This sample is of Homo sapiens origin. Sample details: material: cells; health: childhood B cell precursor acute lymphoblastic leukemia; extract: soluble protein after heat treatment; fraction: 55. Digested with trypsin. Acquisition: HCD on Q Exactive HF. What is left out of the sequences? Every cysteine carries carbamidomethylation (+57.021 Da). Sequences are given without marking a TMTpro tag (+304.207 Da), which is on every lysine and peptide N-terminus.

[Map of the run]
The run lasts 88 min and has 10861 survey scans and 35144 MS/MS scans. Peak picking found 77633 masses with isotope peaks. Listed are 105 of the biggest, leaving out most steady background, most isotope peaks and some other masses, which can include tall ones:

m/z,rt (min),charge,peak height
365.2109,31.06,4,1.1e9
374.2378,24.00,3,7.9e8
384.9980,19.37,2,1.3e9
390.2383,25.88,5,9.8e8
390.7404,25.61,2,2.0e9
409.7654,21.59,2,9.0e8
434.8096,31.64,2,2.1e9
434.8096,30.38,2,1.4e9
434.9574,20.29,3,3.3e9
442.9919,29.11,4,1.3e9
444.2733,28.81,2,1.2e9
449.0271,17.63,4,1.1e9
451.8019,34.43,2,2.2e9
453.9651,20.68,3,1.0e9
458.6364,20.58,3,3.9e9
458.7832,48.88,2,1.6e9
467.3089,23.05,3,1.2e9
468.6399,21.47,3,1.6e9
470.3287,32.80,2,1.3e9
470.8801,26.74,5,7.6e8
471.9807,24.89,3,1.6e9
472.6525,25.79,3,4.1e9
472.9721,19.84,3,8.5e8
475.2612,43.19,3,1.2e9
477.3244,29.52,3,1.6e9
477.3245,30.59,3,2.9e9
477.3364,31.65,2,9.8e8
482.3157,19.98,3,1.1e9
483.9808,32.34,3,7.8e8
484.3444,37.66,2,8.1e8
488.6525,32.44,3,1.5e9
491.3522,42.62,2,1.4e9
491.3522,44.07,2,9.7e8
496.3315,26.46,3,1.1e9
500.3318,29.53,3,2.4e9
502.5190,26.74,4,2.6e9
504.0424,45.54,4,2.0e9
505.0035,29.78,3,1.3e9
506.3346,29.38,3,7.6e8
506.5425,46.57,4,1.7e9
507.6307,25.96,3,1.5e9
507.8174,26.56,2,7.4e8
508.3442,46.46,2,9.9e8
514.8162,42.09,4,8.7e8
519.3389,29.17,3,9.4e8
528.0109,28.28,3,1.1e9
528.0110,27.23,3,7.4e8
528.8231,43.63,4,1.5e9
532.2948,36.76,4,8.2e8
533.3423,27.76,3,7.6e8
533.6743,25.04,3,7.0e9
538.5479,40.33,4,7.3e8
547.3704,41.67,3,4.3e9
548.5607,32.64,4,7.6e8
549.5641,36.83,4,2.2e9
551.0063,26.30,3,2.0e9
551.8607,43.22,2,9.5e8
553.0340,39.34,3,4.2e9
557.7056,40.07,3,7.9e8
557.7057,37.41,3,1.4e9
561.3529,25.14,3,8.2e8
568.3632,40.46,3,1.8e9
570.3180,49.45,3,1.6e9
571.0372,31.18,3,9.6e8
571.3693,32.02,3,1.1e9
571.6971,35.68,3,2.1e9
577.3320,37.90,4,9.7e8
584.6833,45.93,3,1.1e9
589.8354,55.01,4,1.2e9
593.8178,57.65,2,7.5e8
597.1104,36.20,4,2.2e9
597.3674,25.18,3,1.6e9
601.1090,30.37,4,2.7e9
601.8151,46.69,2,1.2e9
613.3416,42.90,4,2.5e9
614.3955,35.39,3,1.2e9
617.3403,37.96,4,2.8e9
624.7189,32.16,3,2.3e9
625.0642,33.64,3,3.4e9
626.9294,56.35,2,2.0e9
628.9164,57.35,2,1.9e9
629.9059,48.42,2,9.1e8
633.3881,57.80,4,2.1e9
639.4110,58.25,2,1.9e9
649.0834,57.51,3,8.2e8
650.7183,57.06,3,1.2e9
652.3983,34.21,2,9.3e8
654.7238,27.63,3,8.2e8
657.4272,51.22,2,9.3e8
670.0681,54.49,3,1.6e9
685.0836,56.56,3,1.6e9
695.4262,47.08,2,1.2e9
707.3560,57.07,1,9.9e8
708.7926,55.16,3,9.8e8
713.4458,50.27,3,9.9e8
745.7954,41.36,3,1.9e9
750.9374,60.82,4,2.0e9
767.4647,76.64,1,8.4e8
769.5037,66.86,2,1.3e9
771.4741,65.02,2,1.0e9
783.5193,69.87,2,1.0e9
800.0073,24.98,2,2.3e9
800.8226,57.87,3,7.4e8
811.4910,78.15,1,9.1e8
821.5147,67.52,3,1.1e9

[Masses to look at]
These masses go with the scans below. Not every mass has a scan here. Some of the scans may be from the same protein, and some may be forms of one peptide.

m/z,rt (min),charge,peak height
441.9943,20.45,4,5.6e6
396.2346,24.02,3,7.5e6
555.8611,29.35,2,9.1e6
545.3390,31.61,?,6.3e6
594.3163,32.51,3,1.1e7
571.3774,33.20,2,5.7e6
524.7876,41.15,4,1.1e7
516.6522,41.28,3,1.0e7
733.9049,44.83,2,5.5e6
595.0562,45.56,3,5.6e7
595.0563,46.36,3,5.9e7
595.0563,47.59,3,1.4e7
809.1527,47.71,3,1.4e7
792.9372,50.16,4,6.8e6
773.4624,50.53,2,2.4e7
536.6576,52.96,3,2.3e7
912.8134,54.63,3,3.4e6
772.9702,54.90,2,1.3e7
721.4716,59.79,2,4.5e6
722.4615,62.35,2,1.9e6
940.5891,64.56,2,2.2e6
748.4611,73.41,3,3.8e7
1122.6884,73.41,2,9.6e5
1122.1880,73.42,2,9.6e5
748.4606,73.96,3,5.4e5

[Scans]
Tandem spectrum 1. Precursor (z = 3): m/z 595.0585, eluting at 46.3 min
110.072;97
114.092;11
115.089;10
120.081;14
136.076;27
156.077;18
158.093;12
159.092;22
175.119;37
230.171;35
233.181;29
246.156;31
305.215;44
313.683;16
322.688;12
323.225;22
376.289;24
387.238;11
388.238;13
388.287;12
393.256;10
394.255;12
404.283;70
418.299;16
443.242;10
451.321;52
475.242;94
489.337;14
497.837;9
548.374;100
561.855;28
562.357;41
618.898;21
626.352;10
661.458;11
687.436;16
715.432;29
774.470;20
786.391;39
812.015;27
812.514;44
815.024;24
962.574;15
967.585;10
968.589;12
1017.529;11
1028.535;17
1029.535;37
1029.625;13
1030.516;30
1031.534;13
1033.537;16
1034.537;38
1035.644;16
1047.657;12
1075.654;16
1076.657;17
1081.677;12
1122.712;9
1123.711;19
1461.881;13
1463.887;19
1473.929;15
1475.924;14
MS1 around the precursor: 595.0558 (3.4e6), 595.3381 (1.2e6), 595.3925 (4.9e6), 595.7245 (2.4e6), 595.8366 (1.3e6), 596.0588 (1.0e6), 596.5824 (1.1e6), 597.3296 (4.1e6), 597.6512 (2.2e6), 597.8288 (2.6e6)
Peptide: no peptide assigned

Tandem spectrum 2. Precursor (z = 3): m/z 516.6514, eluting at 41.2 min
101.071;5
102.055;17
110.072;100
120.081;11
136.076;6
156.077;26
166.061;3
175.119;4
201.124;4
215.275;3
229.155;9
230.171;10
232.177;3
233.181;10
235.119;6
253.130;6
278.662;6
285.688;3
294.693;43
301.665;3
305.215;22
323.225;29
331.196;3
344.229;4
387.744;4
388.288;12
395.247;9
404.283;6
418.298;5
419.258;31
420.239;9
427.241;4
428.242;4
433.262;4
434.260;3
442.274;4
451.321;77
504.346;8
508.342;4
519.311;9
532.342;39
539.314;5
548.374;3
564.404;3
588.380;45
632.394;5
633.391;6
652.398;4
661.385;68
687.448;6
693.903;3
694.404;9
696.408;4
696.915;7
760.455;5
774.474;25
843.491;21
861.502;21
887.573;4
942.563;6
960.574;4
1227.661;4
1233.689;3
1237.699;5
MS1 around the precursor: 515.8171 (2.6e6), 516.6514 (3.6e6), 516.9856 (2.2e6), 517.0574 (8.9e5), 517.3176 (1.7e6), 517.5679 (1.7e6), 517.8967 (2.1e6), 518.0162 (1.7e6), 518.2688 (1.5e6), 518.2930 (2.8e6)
Peptide: NIEISVHK
Estimated probability: 99%
Interpreted peaks: 451.321 (y1) | 588.380 (y2) | 294.693 (y2++) | 687.448 (y3) | 344.229 (y3++) | 387.744 (y4++) | 887.573 (y5) | 419.258 (b1) | 532.342 (b2) | 661.385 (b3) | 774.474 (b4) | 861.502 (b5) | 960.574 (b6) | 843.491 (b5-H2O) | 942.563 (b6-H2O) | 504.346 (a2) | 633.391 (a3) | 201.124 (int. IS) | 102.055 (imm. E) | 110.072 (imm. H) | 305.215 (whole tag)

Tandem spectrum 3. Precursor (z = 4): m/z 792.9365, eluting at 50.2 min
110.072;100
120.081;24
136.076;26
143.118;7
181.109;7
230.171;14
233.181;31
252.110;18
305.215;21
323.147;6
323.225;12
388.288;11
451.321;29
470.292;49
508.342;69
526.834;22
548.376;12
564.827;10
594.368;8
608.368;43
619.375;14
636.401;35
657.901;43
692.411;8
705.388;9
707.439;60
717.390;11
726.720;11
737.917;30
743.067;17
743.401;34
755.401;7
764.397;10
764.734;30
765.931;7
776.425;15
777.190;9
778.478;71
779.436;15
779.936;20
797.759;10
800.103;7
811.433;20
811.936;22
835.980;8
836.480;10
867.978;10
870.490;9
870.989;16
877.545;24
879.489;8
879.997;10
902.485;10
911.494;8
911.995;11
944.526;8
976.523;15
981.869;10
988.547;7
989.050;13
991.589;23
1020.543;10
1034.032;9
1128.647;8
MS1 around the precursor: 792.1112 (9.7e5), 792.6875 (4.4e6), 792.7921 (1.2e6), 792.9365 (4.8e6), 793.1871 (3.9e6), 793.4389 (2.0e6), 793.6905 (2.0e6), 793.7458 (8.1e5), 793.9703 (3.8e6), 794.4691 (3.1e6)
Peptide: KSDIYVCM[+15.9949]ISFAHNVAAQGK isolated at M+1
Estimated probability: 99%
Interpreted peaks: 451.321 (y1) | 508.342 (y2) | 636.401 (y3) | 707.439 (y4) | 778.478 (y5) | 877.545 (y6) | 991.589 (y7) | 1128.647 (y8) | 564.827 (y8++) | 717.390 (y11++) | 470.292 (b3++) | 526.834 (b4++) | 608.368 (b5++) | 657.901 (b6++) | 737.917 (b7++) | 811.433 (b8++) | 867.978 (b9++) | 911.494 (b10++) | 1020.543 (b12++) | 764.397 (b14+++) | 619.375 (y3-NH3) | 902.485 (b10-H2O++) | 252.110 (int. HN) | 323.147 (int. AHN) | 110.072 (imm. H) | 120.081 (imm. F) | 136.076 (imm. Y) | 305.215 (whole tag) | 764.734 (b14+++ iso1) | 811.936 (b8++ iso1) | 911.995 (b10++ iso1)

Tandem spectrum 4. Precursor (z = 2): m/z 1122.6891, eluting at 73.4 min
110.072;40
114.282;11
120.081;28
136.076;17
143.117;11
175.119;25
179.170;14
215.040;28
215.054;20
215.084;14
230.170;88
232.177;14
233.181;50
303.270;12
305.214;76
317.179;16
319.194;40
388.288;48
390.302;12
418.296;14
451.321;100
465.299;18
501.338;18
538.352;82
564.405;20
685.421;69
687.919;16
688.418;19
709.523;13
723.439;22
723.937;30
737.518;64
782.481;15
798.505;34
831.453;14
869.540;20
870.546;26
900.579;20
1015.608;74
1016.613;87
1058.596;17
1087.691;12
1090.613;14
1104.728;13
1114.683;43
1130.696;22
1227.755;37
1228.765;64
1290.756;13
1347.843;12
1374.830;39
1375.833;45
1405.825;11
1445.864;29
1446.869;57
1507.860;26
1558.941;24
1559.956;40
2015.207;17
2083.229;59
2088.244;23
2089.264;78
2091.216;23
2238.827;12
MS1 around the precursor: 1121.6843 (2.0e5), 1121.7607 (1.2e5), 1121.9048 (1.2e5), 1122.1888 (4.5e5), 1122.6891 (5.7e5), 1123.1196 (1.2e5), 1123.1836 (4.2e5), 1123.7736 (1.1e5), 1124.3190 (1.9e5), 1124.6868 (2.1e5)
Peptide: KYDVLFALFSK isolated at M+1
Estimated probability: 99%
Interpreted peaks: 451.321 (y1) | 538.352 (y2) | 685.421 (y3) | 798.505 (y4) | 869.540 (y5) | 1016.613 (y6) | 1228.765 (y8) | 737.518 (b1) | 900.579 (b2) | 1015.608 (b3) | 1114.683 (b4) | 1227.755 (b5) | 1374.830 (b6) | 687.919 (b6++) | 1445.864 (b7) | 723.439 (b7++) | 1558.941 (b8) | 709.523 (a1) | 120.081 (imm. F) | 136.076 (imm. Y) | 305.214 (whole tag) | 688.418 (b6++ iso1) | 723.937 (b7++ iso1) | 870.546 (y5 iso1) | 1375.833 (b6 iso1) | 1446.869 (b7 iso1) | 1559.956 (b8 iso1)

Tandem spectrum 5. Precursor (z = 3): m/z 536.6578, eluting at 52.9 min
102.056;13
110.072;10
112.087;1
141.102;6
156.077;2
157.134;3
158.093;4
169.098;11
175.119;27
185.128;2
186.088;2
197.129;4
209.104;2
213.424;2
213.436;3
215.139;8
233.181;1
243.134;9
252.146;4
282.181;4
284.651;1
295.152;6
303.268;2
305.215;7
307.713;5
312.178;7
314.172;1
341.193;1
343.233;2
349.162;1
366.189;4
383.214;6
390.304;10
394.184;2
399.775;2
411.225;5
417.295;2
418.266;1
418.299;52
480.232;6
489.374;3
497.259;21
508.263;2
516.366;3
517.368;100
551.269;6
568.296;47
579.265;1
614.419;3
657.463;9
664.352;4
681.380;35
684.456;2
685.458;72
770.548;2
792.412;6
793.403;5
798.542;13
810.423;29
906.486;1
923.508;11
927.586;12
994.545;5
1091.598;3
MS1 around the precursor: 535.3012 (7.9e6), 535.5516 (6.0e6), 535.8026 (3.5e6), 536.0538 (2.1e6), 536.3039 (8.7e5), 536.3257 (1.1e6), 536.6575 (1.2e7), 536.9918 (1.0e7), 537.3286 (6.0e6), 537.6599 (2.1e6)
Peptide: IVPALEIANAHR
Estimated probability: 99%
Interpreted peaks: 175.119 (y1) | 312.178 (y2) | 383.214 (y3) | 497.259 (y4) | 568.296 (y5) | 284.651 (y5++) | 681.380 (y6) | 341.193 (y6++) | 810.423 (y7) | 923.508 (y8) | 994.545 (y9) | 1091.598 (y10) | 418.299 (b1) | 517.368 (b2) | 614.419 (b3) | 685.458 (b4) | 798.542 (b5) | 927.586 (b6) | 158.093 (y1-NH3) | 295.152 (y2-NH3) | 366.189 (y3-NH3) | 480.232 (y4-NH3) | 551.269 (y5-NH3) | 664.352 (y6-NH3) | 792.412 (y7-H2O) | 793.403 (y7-NH3) | 906.486 (y8-NH3) | 390.304 (a1) | 489.374 (a2) | 657.463 (a4) | 770.548 (a5) | 141.102 (int. PA-CO) | 157.134 (int. AL-CO) | 169.098 (int. PA) | 185.128 (int. AL) | 186.088 (int. AN) | 197.129 (int. VP) | 209.104 (int. AH) | 215.139 (int. LE-CO) | 243.134 (int. LE) | 282.181 (int. PAL) | 314.172 (int. ALE) | 394.184 (int. ANAH) | 411.225 (int. PALE) | 102.056 (imm. E) | 110.072 (imm. H) | 112.087 (imm. R-NH3) | 305.215 (whole tag)

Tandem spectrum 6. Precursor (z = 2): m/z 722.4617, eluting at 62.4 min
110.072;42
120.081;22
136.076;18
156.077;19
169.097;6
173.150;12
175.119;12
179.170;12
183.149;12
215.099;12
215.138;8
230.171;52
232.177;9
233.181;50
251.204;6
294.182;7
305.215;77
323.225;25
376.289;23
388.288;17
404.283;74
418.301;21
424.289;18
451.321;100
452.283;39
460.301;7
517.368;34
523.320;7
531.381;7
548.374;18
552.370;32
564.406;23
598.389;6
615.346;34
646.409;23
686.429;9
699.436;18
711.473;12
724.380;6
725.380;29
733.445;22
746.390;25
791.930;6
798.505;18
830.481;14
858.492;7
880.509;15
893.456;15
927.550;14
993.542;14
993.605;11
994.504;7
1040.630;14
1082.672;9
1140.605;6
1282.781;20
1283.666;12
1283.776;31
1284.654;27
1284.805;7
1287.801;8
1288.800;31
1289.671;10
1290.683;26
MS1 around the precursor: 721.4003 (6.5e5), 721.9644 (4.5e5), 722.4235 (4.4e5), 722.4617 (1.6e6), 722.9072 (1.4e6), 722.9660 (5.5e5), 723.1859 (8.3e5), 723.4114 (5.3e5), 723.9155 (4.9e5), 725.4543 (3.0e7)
Peptide: VIESFIK
Estimated probability: 99%
Interpreted peaks: 451.321 (y1) | 564.406 (y2) | 711.473 (y3) | 798.505 (y4) | 927.550 (y5) | 1040.630 (y6) | 404.283 (b1) | 517.368 (b2) | 646.409 (b3) | 733.445 (b4) | 880.509 (b5) | 993.605 (b6) | 376.289 (a1) | 120.081 (imm. F) | 305.215 (whole tag)

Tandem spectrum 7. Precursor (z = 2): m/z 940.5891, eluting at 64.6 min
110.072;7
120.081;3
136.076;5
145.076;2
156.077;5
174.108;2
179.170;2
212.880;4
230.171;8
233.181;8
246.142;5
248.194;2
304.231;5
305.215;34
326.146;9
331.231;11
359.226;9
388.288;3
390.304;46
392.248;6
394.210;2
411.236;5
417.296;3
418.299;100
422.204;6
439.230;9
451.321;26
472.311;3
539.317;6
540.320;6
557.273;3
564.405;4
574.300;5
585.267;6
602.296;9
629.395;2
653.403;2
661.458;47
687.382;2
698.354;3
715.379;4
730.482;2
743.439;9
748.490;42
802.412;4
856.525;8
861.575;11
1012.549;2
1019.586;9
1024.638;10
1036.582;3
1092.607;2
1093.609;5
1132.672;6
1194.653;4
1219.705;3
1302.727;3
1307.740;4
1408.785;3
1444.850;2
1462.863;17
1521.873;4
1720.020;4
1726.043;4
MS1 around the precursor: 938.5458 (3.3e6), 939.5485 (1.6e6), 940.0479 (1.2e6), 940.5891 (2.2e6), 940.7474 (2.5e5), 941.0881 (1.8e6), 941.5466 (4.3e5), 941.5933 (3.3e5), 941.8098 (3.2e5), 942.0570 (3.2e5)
Peptide: IPGGNIYISPLK
Estimated probability: 90%
Interpreted peaks: 451.321 (y1) | 564.405 (y2) | 661.458 (y3) | 748.490 (y4) | 861.575 (y5) | 1024.638 (y6) | 1462.863 (y11) | 418.299 (b1) | 629.395 (b4) | 743.439 (b5) | 856.525 (b6) | 1019.586 (b7) | 1132.672 (b8) | 1219.705 (b9) | 730.482 (y4-H2O) | 1444.850 (y11-H2O) | 390.304 (a1) | 326.146 (int. PGGN) | 439.230 (int. PGGNI) | 602.296 (int. PGGNIY) | 136.076 (imm. Y) | 305.215 (whole tag)

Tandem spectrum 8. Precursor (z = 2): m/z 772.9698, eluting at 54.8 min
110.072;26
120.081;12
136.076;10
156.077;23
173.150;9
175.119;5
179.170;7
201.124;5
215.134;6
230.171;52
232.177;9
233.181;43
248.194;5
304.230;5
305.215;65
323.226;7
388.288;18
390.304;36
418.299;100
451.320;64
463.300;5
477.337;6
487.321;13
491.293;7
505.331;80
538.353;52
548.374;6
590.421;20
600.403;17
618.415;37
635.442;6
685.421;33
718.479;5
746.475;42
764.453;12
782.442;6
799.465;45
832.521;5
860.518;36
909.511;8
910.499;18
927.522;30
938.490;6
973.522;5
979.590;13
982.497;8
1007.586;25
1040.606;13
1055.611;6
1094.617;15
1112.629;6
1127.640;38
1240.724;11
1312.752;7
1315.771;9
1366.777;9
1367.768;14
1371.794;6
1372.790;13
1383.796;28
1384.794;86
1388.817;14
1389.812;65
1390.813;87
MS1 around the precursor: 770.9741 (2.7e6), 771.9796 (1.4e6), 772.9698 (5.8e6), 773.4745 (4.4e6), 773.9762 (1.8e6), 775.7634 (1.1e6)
Peptide: LSIQNFSK
Estimated probability: 99%
Interpreted peaks: 451.320 (y1) | 538.353 (y2) | 685.421 (y3) | 799.465 (y4) | 927.522 (y5) | 1040.606 (y6) | 1127.640 (y7) | 418.299 (b1) | 505.331 (b2) | 618.415 (b3) | 746.475 (b4) | 860.518 (b5) | 1007.586 (b6) | 1094.617 (b7) | 782.442 (y4-NH3) | 909.511 (y5-H2O) | 910.499 (y5-NH3) | 487.321 (b2-H2O) | 600.403 (b3-H2O) | 390.304 (a1) | 477.337 (a2) | 590.421 (a3) | 718.479 (a4) | 832.521 (a5) | 979.590 (a6) | 764.453 (precursor-NH3++) | 201.124 (int. SI) | 120.081 (imm. F) | 305.215 (whole tag)

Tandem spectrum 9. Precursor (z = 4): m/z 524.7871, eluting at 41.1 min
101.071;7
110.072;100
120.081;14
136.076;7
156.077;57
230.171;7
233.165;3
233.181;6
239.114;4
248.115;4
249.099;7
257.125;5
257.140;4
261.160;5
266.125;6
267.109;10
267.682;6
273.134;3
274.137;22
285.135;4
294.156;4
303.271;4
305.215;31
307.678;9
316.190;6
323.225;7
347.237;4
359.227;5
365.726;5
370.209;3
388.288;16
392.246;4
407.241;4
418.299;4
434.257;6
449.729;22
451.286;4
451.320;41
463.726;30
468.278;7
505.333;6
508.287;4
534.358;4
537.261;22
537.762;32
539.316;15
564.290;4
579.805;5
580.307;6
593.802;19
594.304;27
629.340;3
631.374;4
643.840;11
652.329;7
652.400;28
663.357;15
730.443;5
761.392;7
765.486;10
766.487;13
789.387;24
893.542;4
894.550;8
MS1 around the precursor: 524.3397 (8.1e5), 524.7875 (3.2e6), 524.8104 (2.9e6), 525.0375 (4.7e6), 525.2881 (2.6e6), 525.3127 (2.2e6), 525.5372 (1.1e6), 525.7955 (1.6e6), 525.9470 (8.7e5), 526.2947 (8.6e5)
Peptide: EW[+31.9898]HHFLVVNM[+15.9949]K
Estimated probability: 90%
Interpreted peaks: 451.320 (y1) | 434.257 (b1) | 652.329 (b2) | 789.387 (b3) | 463.726 (b4++) | 537.261 (b5++) | 593.802 (b6++) | 534.358 (y2-CH4SO) | 761.392 (a3) | 110.072 (imm. H) | 120.081 (imm. F) | 305.215 (whole tag) | 594.304 (b6++ iso1)

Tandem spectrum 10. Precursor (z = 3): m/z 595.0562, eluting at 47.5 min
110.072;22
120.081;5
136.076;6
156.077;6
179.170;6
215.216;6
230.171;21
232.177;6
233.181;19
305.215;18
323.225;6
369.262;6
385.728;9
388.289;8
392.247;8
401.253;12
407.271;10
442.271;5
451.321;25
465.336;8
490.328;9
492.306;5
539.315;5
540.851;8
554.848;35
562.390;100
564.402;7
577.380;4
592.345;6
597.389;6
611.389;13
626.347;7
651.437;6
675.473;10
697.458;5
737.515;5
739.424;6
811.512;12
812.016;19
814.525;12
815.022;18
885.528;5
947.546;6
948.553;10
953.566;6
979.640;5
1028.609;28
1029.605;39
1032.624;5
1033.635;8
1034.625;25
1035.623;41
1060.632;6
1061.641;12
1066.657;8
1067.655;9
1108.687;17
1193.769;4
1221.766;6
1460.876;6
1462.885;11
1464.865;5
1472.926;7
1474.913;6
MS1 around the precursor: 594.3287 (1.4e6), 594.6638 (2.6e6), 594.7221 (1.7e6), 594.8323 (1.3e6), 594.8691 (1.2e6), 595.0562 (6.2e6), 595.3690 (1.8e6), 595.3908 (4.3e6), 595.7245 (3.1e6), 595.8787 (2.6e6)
Peptide: no peptide assigned

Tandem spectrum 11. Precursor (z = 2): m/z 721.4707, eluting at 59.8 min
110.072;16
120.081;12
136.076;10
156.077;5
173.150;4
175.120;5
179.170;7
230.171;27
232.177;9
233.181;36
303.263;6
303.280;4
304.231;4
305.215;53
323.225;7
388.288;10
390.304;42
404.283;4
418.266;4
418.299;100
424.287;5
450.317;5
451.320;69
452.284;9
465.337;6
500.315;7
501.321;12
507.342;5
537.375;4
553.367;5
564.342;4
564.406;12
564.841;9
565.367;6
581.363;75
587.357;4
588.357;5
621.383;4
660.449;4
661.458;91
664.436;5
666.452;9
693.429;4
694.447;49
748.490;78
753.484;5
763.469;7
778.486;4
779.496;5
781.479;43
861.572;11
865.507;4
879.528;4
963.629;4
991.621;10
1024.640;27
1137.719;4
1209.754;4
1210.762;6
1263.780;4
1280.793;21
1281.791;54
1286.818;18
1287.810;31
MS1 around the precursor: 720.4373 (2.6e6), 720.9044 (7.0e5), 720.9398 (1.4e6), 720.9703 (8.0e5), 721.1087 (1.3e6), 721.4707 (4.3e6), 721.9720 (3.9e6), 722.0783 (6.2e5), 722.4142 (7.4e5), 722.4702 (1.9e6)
Compared with scan 7, this peptide measures about 438.24 Da lighter. Recurring here: scan 7's b1, y1, y2, y3, y4, y5 and y6. Shifted by that mass: scan 7's b7 to 581.363 (b2 here), b8 to 694.447 (b3 here), b9 to 781.479 (b4 here).
Peptide: IYISPLK
Estimated probability: 98%
Interpreted peaks: 451.320 (y1) | 564.406 (y2) | 661.458 (y3) | 748.490 (y4) | 861.572 (y5) | 1024.640 (y6) | 418.299 (b1) | 581.363 (b2) | 694.447 (b3) | 781.479 (b4) | 991.621 (b6) | 763.469 (b4-H2O) | 390.304 (a1) | 553.367 (a2) | 666.452 (a3) | 753.484 (a4) | 136.076 (imm. Y) | 305.215 (whole tag)

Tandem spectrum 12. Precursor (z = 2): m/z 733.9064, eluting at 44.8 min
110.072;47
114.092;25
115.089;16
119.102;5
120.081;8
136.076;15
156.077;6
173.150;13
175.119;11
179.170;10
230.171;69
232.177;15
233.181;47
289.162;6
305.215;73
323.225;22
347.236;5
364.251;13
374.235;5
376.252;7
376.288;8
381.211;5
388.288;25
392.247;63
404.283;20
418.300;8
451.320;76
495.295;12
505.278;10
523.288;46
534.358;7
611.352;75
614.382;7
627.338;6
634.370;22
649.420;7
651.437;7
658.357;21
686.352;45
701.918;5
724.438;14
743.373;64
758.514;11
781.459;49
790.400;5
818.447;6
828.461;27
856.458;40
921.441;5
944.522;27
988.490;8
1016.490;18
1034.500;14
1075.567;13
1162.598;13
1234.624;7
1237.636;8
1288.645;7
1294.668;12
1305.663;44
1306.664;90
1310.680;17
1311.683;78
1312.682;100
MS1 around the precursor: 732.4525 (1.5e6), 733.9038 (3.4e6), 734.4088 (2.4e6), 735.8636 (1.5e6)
Peptide: SMYGICK
Estimated probability: 99%
Interpreted peaks: 451.320 (y1) | 611.352 (y2) | 724.438 (y3) | 781.459 (y4) | 944.522 (y5) | 1075.567 (y6) | 392.247 (b1) | 523.288 (b2) | 686.352 (b3) | 743.373 (b4) | 856.458 (b5) | 1016.490 (b6) | 505.278 (b2-H2O) | 364.251 (a1) | 495.295 (a2) | 658.357 (a3) | 828.461 (a5) | 988.490 (a6) | 136.076 (imm. Y) | 305.215 (whole tag)

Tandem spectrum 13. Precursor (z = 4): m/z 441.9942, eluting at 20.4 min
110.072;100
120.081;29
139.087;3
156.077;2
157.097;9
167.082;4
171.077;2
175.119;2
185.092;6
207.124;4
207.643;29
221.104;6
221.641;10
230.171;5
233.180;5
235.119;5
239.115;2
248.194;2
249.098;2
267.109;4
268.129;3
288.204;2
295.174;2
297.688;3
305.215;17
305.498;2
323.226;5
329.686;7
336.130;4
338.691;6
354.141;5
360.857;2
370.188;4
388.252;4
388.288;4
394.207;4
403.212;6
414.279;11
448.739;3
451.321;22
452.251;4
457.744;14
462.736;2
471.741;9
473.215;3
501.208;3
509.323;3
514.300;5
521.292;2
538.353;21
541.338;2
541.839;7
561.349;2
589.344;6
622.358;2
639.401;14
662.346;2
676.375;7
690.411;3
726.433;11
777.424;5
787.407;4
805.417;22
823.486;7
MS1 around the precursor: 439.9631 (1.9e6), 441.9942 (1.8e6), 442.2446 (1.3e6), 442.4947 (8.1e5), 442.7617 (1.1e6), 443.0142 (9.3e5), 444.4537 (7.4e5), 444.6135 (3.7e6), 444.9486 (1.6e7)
Peptide: HFSEHPSTSK
Estimated probability: 99%
Interpreted peaks: 451.321 (y1) | 538.353 (y2) | 639.401 (y3) | 726.433 (y4) | 823.486 (y5) | 662.346 (y9++) | 221.641 (b1++) | 589.344 (b2) | 295.174 (b2++) | 676.375 (b3) | 338.691 (b3++) | 805.417 (b4) | 403.212 (b4++) | 471.741 (b5++) | 329.686 (b3-H2O++) | 787.407 (b4-H2O) | 394.207 (b4-H2O++) | 462.736 (b5-H2O++) | 414.279 (a1) | 561.349 (a2) | 777.424 (a4) | 157.097 (int. PS-CO) | 167.082 (int. PS-H2O) | 185.092 (int. PS) | 207.124 (int. HP-CO) | 235.119 (int. HP) | 239.115 (int. EH-CO) | 249.098 (int. EH-H2O) | 267.109 (int. EH) | 336.130 (int. SEH-H2O) | 354.141 (int. SEH) | 501.208 (int. FSEH) | 110.072 (imm. H) | 120.081 (imm. F) | 305.215 (whole tag)

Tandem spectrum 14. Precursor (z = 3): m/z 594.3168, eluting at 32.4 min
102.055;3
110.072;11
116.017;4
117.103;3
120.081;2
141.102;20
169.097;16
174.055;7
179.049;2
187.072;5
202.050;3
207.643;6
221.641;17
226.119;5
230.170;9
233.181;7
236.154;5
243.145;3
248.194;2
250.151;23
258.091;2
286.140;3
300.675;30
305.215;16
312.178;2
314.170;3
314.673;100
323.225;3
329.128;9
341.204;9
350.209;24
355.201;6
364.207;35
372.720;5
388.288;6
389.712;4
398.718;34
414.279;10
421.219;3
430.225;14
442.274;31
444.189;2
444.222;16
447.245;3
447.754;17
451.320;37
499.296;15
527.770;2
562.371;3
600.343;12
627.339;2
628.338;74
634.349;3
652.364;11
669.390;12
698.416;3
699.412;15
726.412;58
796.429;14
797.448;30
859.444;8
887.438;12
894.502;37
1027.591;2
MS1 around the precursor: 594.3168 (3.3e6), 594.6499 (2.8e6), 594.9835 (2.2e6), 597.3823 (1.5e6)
Peptide: unidentified

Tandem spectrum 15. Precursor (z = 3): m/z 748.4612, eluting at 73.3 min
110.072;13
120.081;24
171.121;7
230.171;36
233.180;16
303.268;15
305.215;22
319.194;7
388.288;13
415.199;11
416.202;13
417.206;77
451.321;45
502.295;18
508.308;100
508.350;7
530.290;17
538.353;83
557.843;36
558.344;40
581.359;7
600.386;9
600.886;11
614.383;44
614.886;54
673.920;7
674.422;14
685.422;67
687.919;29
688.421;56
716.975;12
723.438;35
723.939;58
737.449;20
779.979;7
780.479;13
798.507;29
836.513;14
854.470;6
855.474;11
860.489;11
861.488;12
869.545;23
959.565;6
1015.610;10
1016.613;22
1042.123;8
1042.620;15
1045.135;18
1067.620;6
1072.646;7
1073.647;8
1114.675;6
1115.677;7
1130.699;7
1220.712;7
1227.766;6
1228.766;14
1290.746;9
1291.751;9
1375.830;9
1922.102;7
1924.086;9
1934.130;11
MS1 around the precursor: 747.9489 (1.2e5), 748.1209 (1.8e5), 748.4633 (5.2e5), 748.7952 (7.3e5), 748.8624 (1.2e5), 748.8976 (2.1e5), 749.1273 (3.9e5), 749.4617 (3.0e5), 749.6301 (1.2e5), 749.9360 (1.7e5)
Peptide: KYDVLFALFSK
Estimated probability: 99%
Interpreted peaks: 451.321 (y1) | 538.353 (y2) | 685.422 (y3) | 798.507 (y4) | 869.545 (y5) | 1016.613 (y6) | 1228.766 (y8) | 614.886 (y8++) | 1015.610 (b3) | 508.308 (b3++) | 1114.675 (b4) | 557.843 (b4++) | 1227.766 (b5) | 614.383 (b5++) | 687.919 (b6++) | 723.438 (b7++) | 779.979 (b8++) | 120.081 (imm. F) | 305.215 (whole tag) | 558.344 (b4++ iso1) | 723.939 (b7++ iso1) | 1115.677 (b4 iso1)

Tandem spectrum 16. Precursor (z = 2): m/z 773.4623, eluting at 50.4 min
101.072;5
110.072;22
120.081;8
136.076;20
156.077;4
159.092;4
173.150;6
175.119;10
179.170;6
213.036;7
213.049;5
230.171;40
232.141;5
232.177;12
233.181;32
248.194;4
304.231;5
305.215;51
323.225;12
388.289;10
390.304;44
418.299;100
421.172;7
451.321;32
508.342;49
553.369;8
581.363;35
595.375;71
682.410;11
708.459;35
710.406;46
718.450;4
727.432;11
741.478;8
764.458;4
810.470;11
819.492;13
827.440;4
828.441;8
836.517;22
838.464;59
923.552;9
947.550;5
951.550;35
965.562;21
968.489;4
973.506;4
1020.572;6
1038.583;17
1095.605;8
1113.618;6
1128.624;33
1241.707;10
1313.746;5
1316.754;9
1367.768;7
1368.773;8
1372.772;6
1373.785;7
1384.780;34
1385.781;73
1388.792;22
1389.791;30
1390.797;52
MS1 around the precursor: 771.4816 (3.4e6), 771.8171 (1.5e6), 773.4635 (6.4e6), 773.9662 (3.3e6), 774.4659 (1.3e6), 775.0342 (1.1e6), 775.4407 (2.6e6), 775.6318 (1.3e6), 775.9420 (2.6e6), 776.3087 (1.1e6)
Peptide: LYEQLSGK
Estimated probability: 99%
Interpreted peaks: 451.321 (y1) | 508.342 (y2) | 595.375 (y3) | 708.459 (y4) | 836.517 (y5) | 965.562 (y6) | 1128.624 (y7) | 418.299 (b1) | 581.363 (b2) | 710.406 (b3) | 838.464 (b4) | 951.550 (b5) | 1038.583 (b6) | 1095.605 (b7) | 819.492 (y5-NH3) | 947.550 (y6-H2O) | 1020.572 (b6-H2O) | 390.304 (a1) | 553.369 (a2) | 682.410 (a3) | 810.470 (a4) | 923.552 (a5) | 764.458 (precursor-H2O++) | 421.172 (int. YEQ) | 101.072 (imm. Q) | 136.076 (imm. Y) | 305.215 (whole tag)

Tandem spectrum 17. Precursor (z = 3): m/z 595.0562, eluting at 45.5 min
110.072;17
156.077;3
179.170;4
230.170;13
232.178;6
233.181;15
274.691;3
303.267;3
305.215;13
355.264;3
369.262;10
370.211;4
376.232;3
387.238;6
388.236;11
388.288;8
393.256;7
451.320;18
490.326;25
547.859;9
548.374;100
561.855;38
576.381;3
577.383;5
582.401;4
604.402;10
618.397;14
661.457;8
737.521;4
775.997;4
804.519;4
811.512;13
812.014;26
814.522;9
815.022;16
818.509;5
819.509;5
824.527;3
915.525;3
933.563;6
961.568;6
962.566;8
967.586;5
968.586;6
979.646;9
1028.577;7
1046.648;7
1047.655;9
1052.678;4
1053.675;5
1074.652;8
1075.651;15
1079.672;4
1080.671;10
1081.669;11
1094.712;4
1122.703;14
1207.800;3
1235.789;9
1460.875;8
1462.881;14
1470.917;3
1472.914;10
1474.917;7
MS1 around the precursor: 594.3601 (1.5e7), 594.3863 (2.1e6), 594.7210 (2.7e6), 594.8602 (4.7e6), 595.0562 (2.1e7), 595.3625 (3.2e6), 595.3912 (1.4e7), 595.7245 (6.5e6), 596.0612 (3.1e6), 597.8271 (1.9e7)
Peptide: KLEE[+14.0157]IPK
Estimated probability: 90%
Interpreted peaks: 451.320 (y1) | 548.374 (y2) | 274.691 (y2++) | 661.457 (y3) | 804.519 (y4) | 933.563 (y5) | 1046.648 (y6) | 737.521 (b1) | 369.262 (b1++) | 979.646 (b3) | 490.326 (b3++) | 1122.703 (b4) | 561.855 (b4++) | 1235.789 (b5) | 618.397 (b5++) | 1094.712 (a4) | 1207.800 (a5) | 305.215 (whole tag) | 1047.655 (y6 iso1)

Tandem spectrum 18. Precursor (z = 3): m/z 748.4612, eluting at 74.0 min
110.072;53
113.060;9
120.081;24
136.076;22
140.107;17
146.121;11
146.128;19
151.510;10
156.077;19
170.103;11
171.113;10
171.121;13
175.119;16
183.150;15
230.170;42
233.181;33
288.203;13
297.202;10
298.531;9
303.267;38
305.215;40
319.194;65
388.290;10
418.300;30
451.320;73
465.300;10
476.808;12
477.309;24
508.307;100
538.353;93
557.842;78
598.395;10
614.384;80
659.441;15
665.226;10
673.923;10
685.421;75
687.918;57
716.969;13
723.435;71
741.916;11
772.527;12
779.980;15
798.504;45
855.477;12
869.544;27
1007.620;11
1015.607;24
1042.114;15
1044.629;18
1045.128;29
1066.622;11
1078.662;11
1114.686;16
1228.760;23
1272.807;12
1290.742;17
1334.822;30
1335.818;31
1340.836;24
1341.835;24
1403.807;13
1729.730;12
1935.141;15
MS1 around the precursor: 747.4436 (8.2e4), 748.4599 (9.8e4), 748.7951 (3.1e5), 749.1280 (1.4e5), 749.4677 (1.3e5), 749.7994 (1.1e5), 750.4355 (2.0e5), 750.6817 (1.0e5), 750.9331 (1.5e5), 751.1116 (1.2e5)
The same precursor as scan 15. Shared peaks include that scan's b7++, b8++, y1, y2, y3, y4, y5 and y8.
Peptide: KYDVLFALFSK
Estimated probability: 99%
Interpreted peaks: 451.320 (y1) | 538.353 (y2) | 685.421 (y3) | 798.504 (y4) | 869.544 (y5) | 1228.760 (y8) | 1015.607 (b3) | 508.307 (b3++) | 557.842 (b4++) | 614.384 (b5++) | 687.918 (b6++) | 723.435 (b7++) | 779.980 (b8++) | 120.081 (imm. F) | 136.076 (imm. Y) | 305.215 (whole tag)

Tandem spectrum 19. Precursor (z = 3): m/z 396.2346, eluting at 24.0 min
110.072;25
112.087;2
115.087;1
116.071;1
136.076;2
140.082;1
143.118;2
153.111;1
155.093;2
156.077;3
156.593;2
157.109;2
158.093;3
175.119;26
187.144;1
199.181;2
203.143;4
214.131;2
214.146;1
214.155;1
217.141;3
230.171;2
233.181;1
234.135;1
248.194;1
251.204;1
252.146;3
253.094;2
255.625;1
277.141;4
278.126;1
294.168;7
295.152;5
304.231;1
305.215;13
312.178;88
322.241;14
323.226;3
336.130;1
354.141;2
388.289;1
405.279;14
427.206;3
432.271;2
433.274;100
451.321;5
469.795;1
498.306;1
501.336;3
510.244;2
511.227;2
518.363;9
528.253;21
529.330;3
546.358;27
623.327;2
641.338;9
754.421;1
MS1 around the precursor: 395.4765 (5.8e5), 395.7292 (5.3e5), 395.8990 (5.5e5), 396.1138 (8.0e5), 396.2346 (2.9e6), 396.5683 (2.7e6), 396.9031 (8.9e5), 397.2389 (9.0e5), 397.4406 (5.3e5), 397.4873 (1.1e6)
Peptide: QIITDHR
Estimated probability: 99%
Interpreted peaks: 175.119 (y1) | 312.178 (y2) | 156.593 (y2++) | 427.206 (y3) | 528.253 (y4) | 641.338 (y5) | 754.421 (y6) | 252.146 (y6+++) | 433.274 (b1) | 546.358 (b2) | 157.109 (y1-H2O) | 158.093 (y1-NH3) | 294.168 (y2-H2O) | 295.152 (y2-NH3) | 510.244 (y4-H2O) | 511.227 (y4-NH3) | 255.625 (y4-H2O++) | 623.327 (y5-H2O) | 529.330 (b2-NH3) | 405.279 (a1) | 518.363 (a2) | 253.094 (int. DH) | 336.130 (int. TDH-H2O) | 354.141 (int. TDH) | 110.072 (imm. H) | 112.087 (imm. R-NH3) | 305.215 (whole tag)

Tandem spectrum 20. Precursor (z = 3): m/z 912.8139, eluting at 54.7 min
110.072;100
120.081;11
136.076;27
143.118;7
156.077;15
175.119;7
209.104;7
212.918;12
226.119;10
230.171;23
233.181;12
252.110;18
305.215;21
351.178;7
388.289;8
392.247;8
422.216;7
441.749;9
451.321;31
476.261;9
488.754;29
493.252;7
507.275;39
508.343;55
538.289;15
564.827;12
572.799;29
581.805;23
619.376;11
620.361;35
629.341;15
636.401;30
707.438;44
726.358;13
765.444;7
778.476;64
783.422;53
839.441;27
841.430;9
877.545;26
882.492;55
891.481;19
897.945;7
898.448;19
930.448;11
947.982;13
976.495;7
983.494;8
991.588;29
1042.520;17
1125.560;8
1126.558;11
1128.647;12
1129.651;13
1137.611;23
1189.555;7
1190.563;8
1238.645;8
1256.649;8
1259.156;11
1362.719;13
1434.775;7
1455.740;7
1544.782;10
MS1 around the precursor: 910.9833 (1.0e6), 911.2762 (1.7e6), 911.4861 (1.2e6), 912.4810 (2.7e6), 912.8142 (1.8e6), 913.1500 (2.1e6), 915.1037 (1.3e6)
Peptide: SDIYVCM[+15.9949]ISFAHNVAAQGK isolated at M+1
Estimated probability: 95%
Interpreted peaks: 451.321 (y1) | 508.343 (y2) | 636.401 (y3) | 707.438 (y4) | 778.476 (y5) | 877.545 (y6) | 991.588 (y7) | 1128.647 (y8) | 564.827 (y8++) | 392.247 (b1) | 507.275 (b2) | 620.361 (b3) | 783.422 (b4) | 882.492 (b5) | 1042.520 (b6) | 1189.555 (b7) | 619.376 (y3-NH3) | 1125.560 (b7-CH4SO) | 1238.645 (b8-CH4SO) | 209.104 (int. AH) | 252.110 (int. HN) | 351.178 (int. HNV) | 422.216 (int. AHNV) | 110.072 (imm. H) | 120.081 (imm. F) | 136.076 (imm. Y) | 305.215 (whole tag) | 1126.558 (b7-CH4SO iso1) | 1129.651 (y8 iso1) | 1190.563 (b7 iso1)

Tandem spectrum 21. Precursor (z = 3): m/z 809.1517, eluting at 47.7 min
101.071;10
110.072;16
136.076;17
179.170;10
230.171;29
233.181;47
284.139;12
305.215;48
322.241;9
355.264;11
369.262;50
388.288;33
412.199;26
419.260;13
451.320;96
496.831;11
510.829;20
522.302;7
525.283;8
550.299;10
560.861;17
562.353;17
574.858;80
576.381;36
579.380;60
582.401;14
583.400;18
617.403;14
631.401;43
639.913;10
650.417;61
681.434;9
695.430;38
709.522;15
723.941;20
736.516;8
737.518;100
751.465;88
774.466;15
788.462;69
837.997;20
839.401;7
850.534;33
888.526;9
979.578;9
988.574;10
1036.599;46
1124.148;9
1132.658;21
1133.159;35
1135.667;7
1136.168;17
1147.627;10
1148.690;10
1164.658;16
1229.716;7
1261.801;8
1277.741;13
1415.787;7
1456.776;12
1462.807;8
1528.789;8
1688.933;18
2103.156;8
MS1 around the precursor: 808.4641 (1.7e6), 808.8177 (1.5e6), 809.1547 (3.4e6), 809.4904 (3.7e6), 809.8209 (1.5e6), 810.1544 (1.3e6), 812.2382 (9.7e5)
Peptide: KPWQLQGEVTAQK
Estimated probability: 99%
Interpreted peaks: 451.320 (y1) | 579.380 (y2) | 650.417 (y3) | 751.465 (y4) | 850.534 (y5) | 979.578 (y6) | 1036.599 (y7) | 1164.658 (y8) | 1277.741 (y9) | 1688.933 (y12) | 737.518 (b1) | 369.262 (b1++) | 510.829 (b3++) | 574.858 (b4++) | 1261.801 (b5) | 631.401 (b5++) | 695.430 (b6++) | 723.941 (b7++) | 788.462 (b8++) | 837.997 (b9++) | 888.526 (b10++) | 562.353 (y2-NH3) | 1147.627 (y8-NH3) | 709.522 (a1) | 284.139 (int. PW) | 412.199 (int. PWQ) | 525.283 (int. PWQL) | 101.071 (imm. Q) | 305.215 (whole tag)

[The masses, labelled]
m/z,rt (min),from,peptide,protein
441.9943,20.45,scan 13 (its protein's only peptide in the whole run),HFSEHPSTSK,HTATSF1 (rests on one peptide)
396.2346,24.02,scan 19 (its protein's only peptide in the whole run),QIITDHR,EIF2B2 (rests on one peptide)
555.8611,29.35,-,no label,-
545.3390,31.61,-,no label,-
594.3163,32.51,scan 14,no label,-
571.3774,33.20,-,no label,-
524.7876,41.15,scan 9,EW[+31.9898]HHFLVVNM[+15.9949]K,PEBP1
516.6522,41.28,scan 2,NIEISVHK,RB1
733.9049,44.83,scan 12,SMYGICK,RB1
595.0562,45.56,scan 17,KLEE[+14.0157]IPK,PSMD12
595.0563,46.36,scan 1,no label,-
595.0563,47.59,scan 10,no label,-
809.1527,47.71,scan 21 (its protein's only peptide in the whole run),KPWQLQGEVTAQK,MPHOSPH10 (rests on one peptide)
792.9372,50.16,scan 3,KSDIYVCM[+15.9949]ISFAHNVAAQGK isolated at M+1,GDI2
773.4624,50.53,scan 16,LYEQLSGK,PEBP1
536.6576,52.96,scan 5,IVPALEIANAHR,HSPD1
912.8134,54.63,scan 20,SDIYVCM[+15.9949]ISFAHNVAAQGK isolated at M+1,GDI2
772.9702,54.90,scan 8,LSIQNFSK,RB1
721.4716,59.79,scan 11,IYISPLK,RB1 (or a close relative)
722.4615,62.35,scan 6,VIESFIK,RB1
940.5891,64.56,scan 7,IPGGNIYISPLK,RB1
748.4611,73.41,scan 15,KYDVLFALFSK,RB1
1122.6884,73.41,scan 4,KYDVLFALFSK isolated at M+1,RB1
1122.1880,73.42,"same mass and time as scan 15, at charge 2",KYDVLFALFSK,RB1
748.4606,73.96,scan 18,KYDVLFALFSK,RB1

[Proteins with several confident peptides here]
- Scans 2, 4, 6, 7, 8, 11, 12, 15 and 18: 7 peptides of Retinoblastoma-associated protein (RB1, P06400). These scans cover residues 123-130, 154-164, 468-475, 531-537, 707-713 and 799-810 of its 928 residues. 1 of the peptides could also come from a close relative.
- Scans 3 and 20: 2 peptides of Rab GDP dissociation inhibitor beta (GDI2, P50395). These scans cover residues 329-348 of its 445 residues.
- Scans 9 and 16: 2 peptides of Phosphatidylethanolamine-binding protein 1 (PEBP1, P30086). These scans cover residues 83-93 and 180-187 of its 187 residues.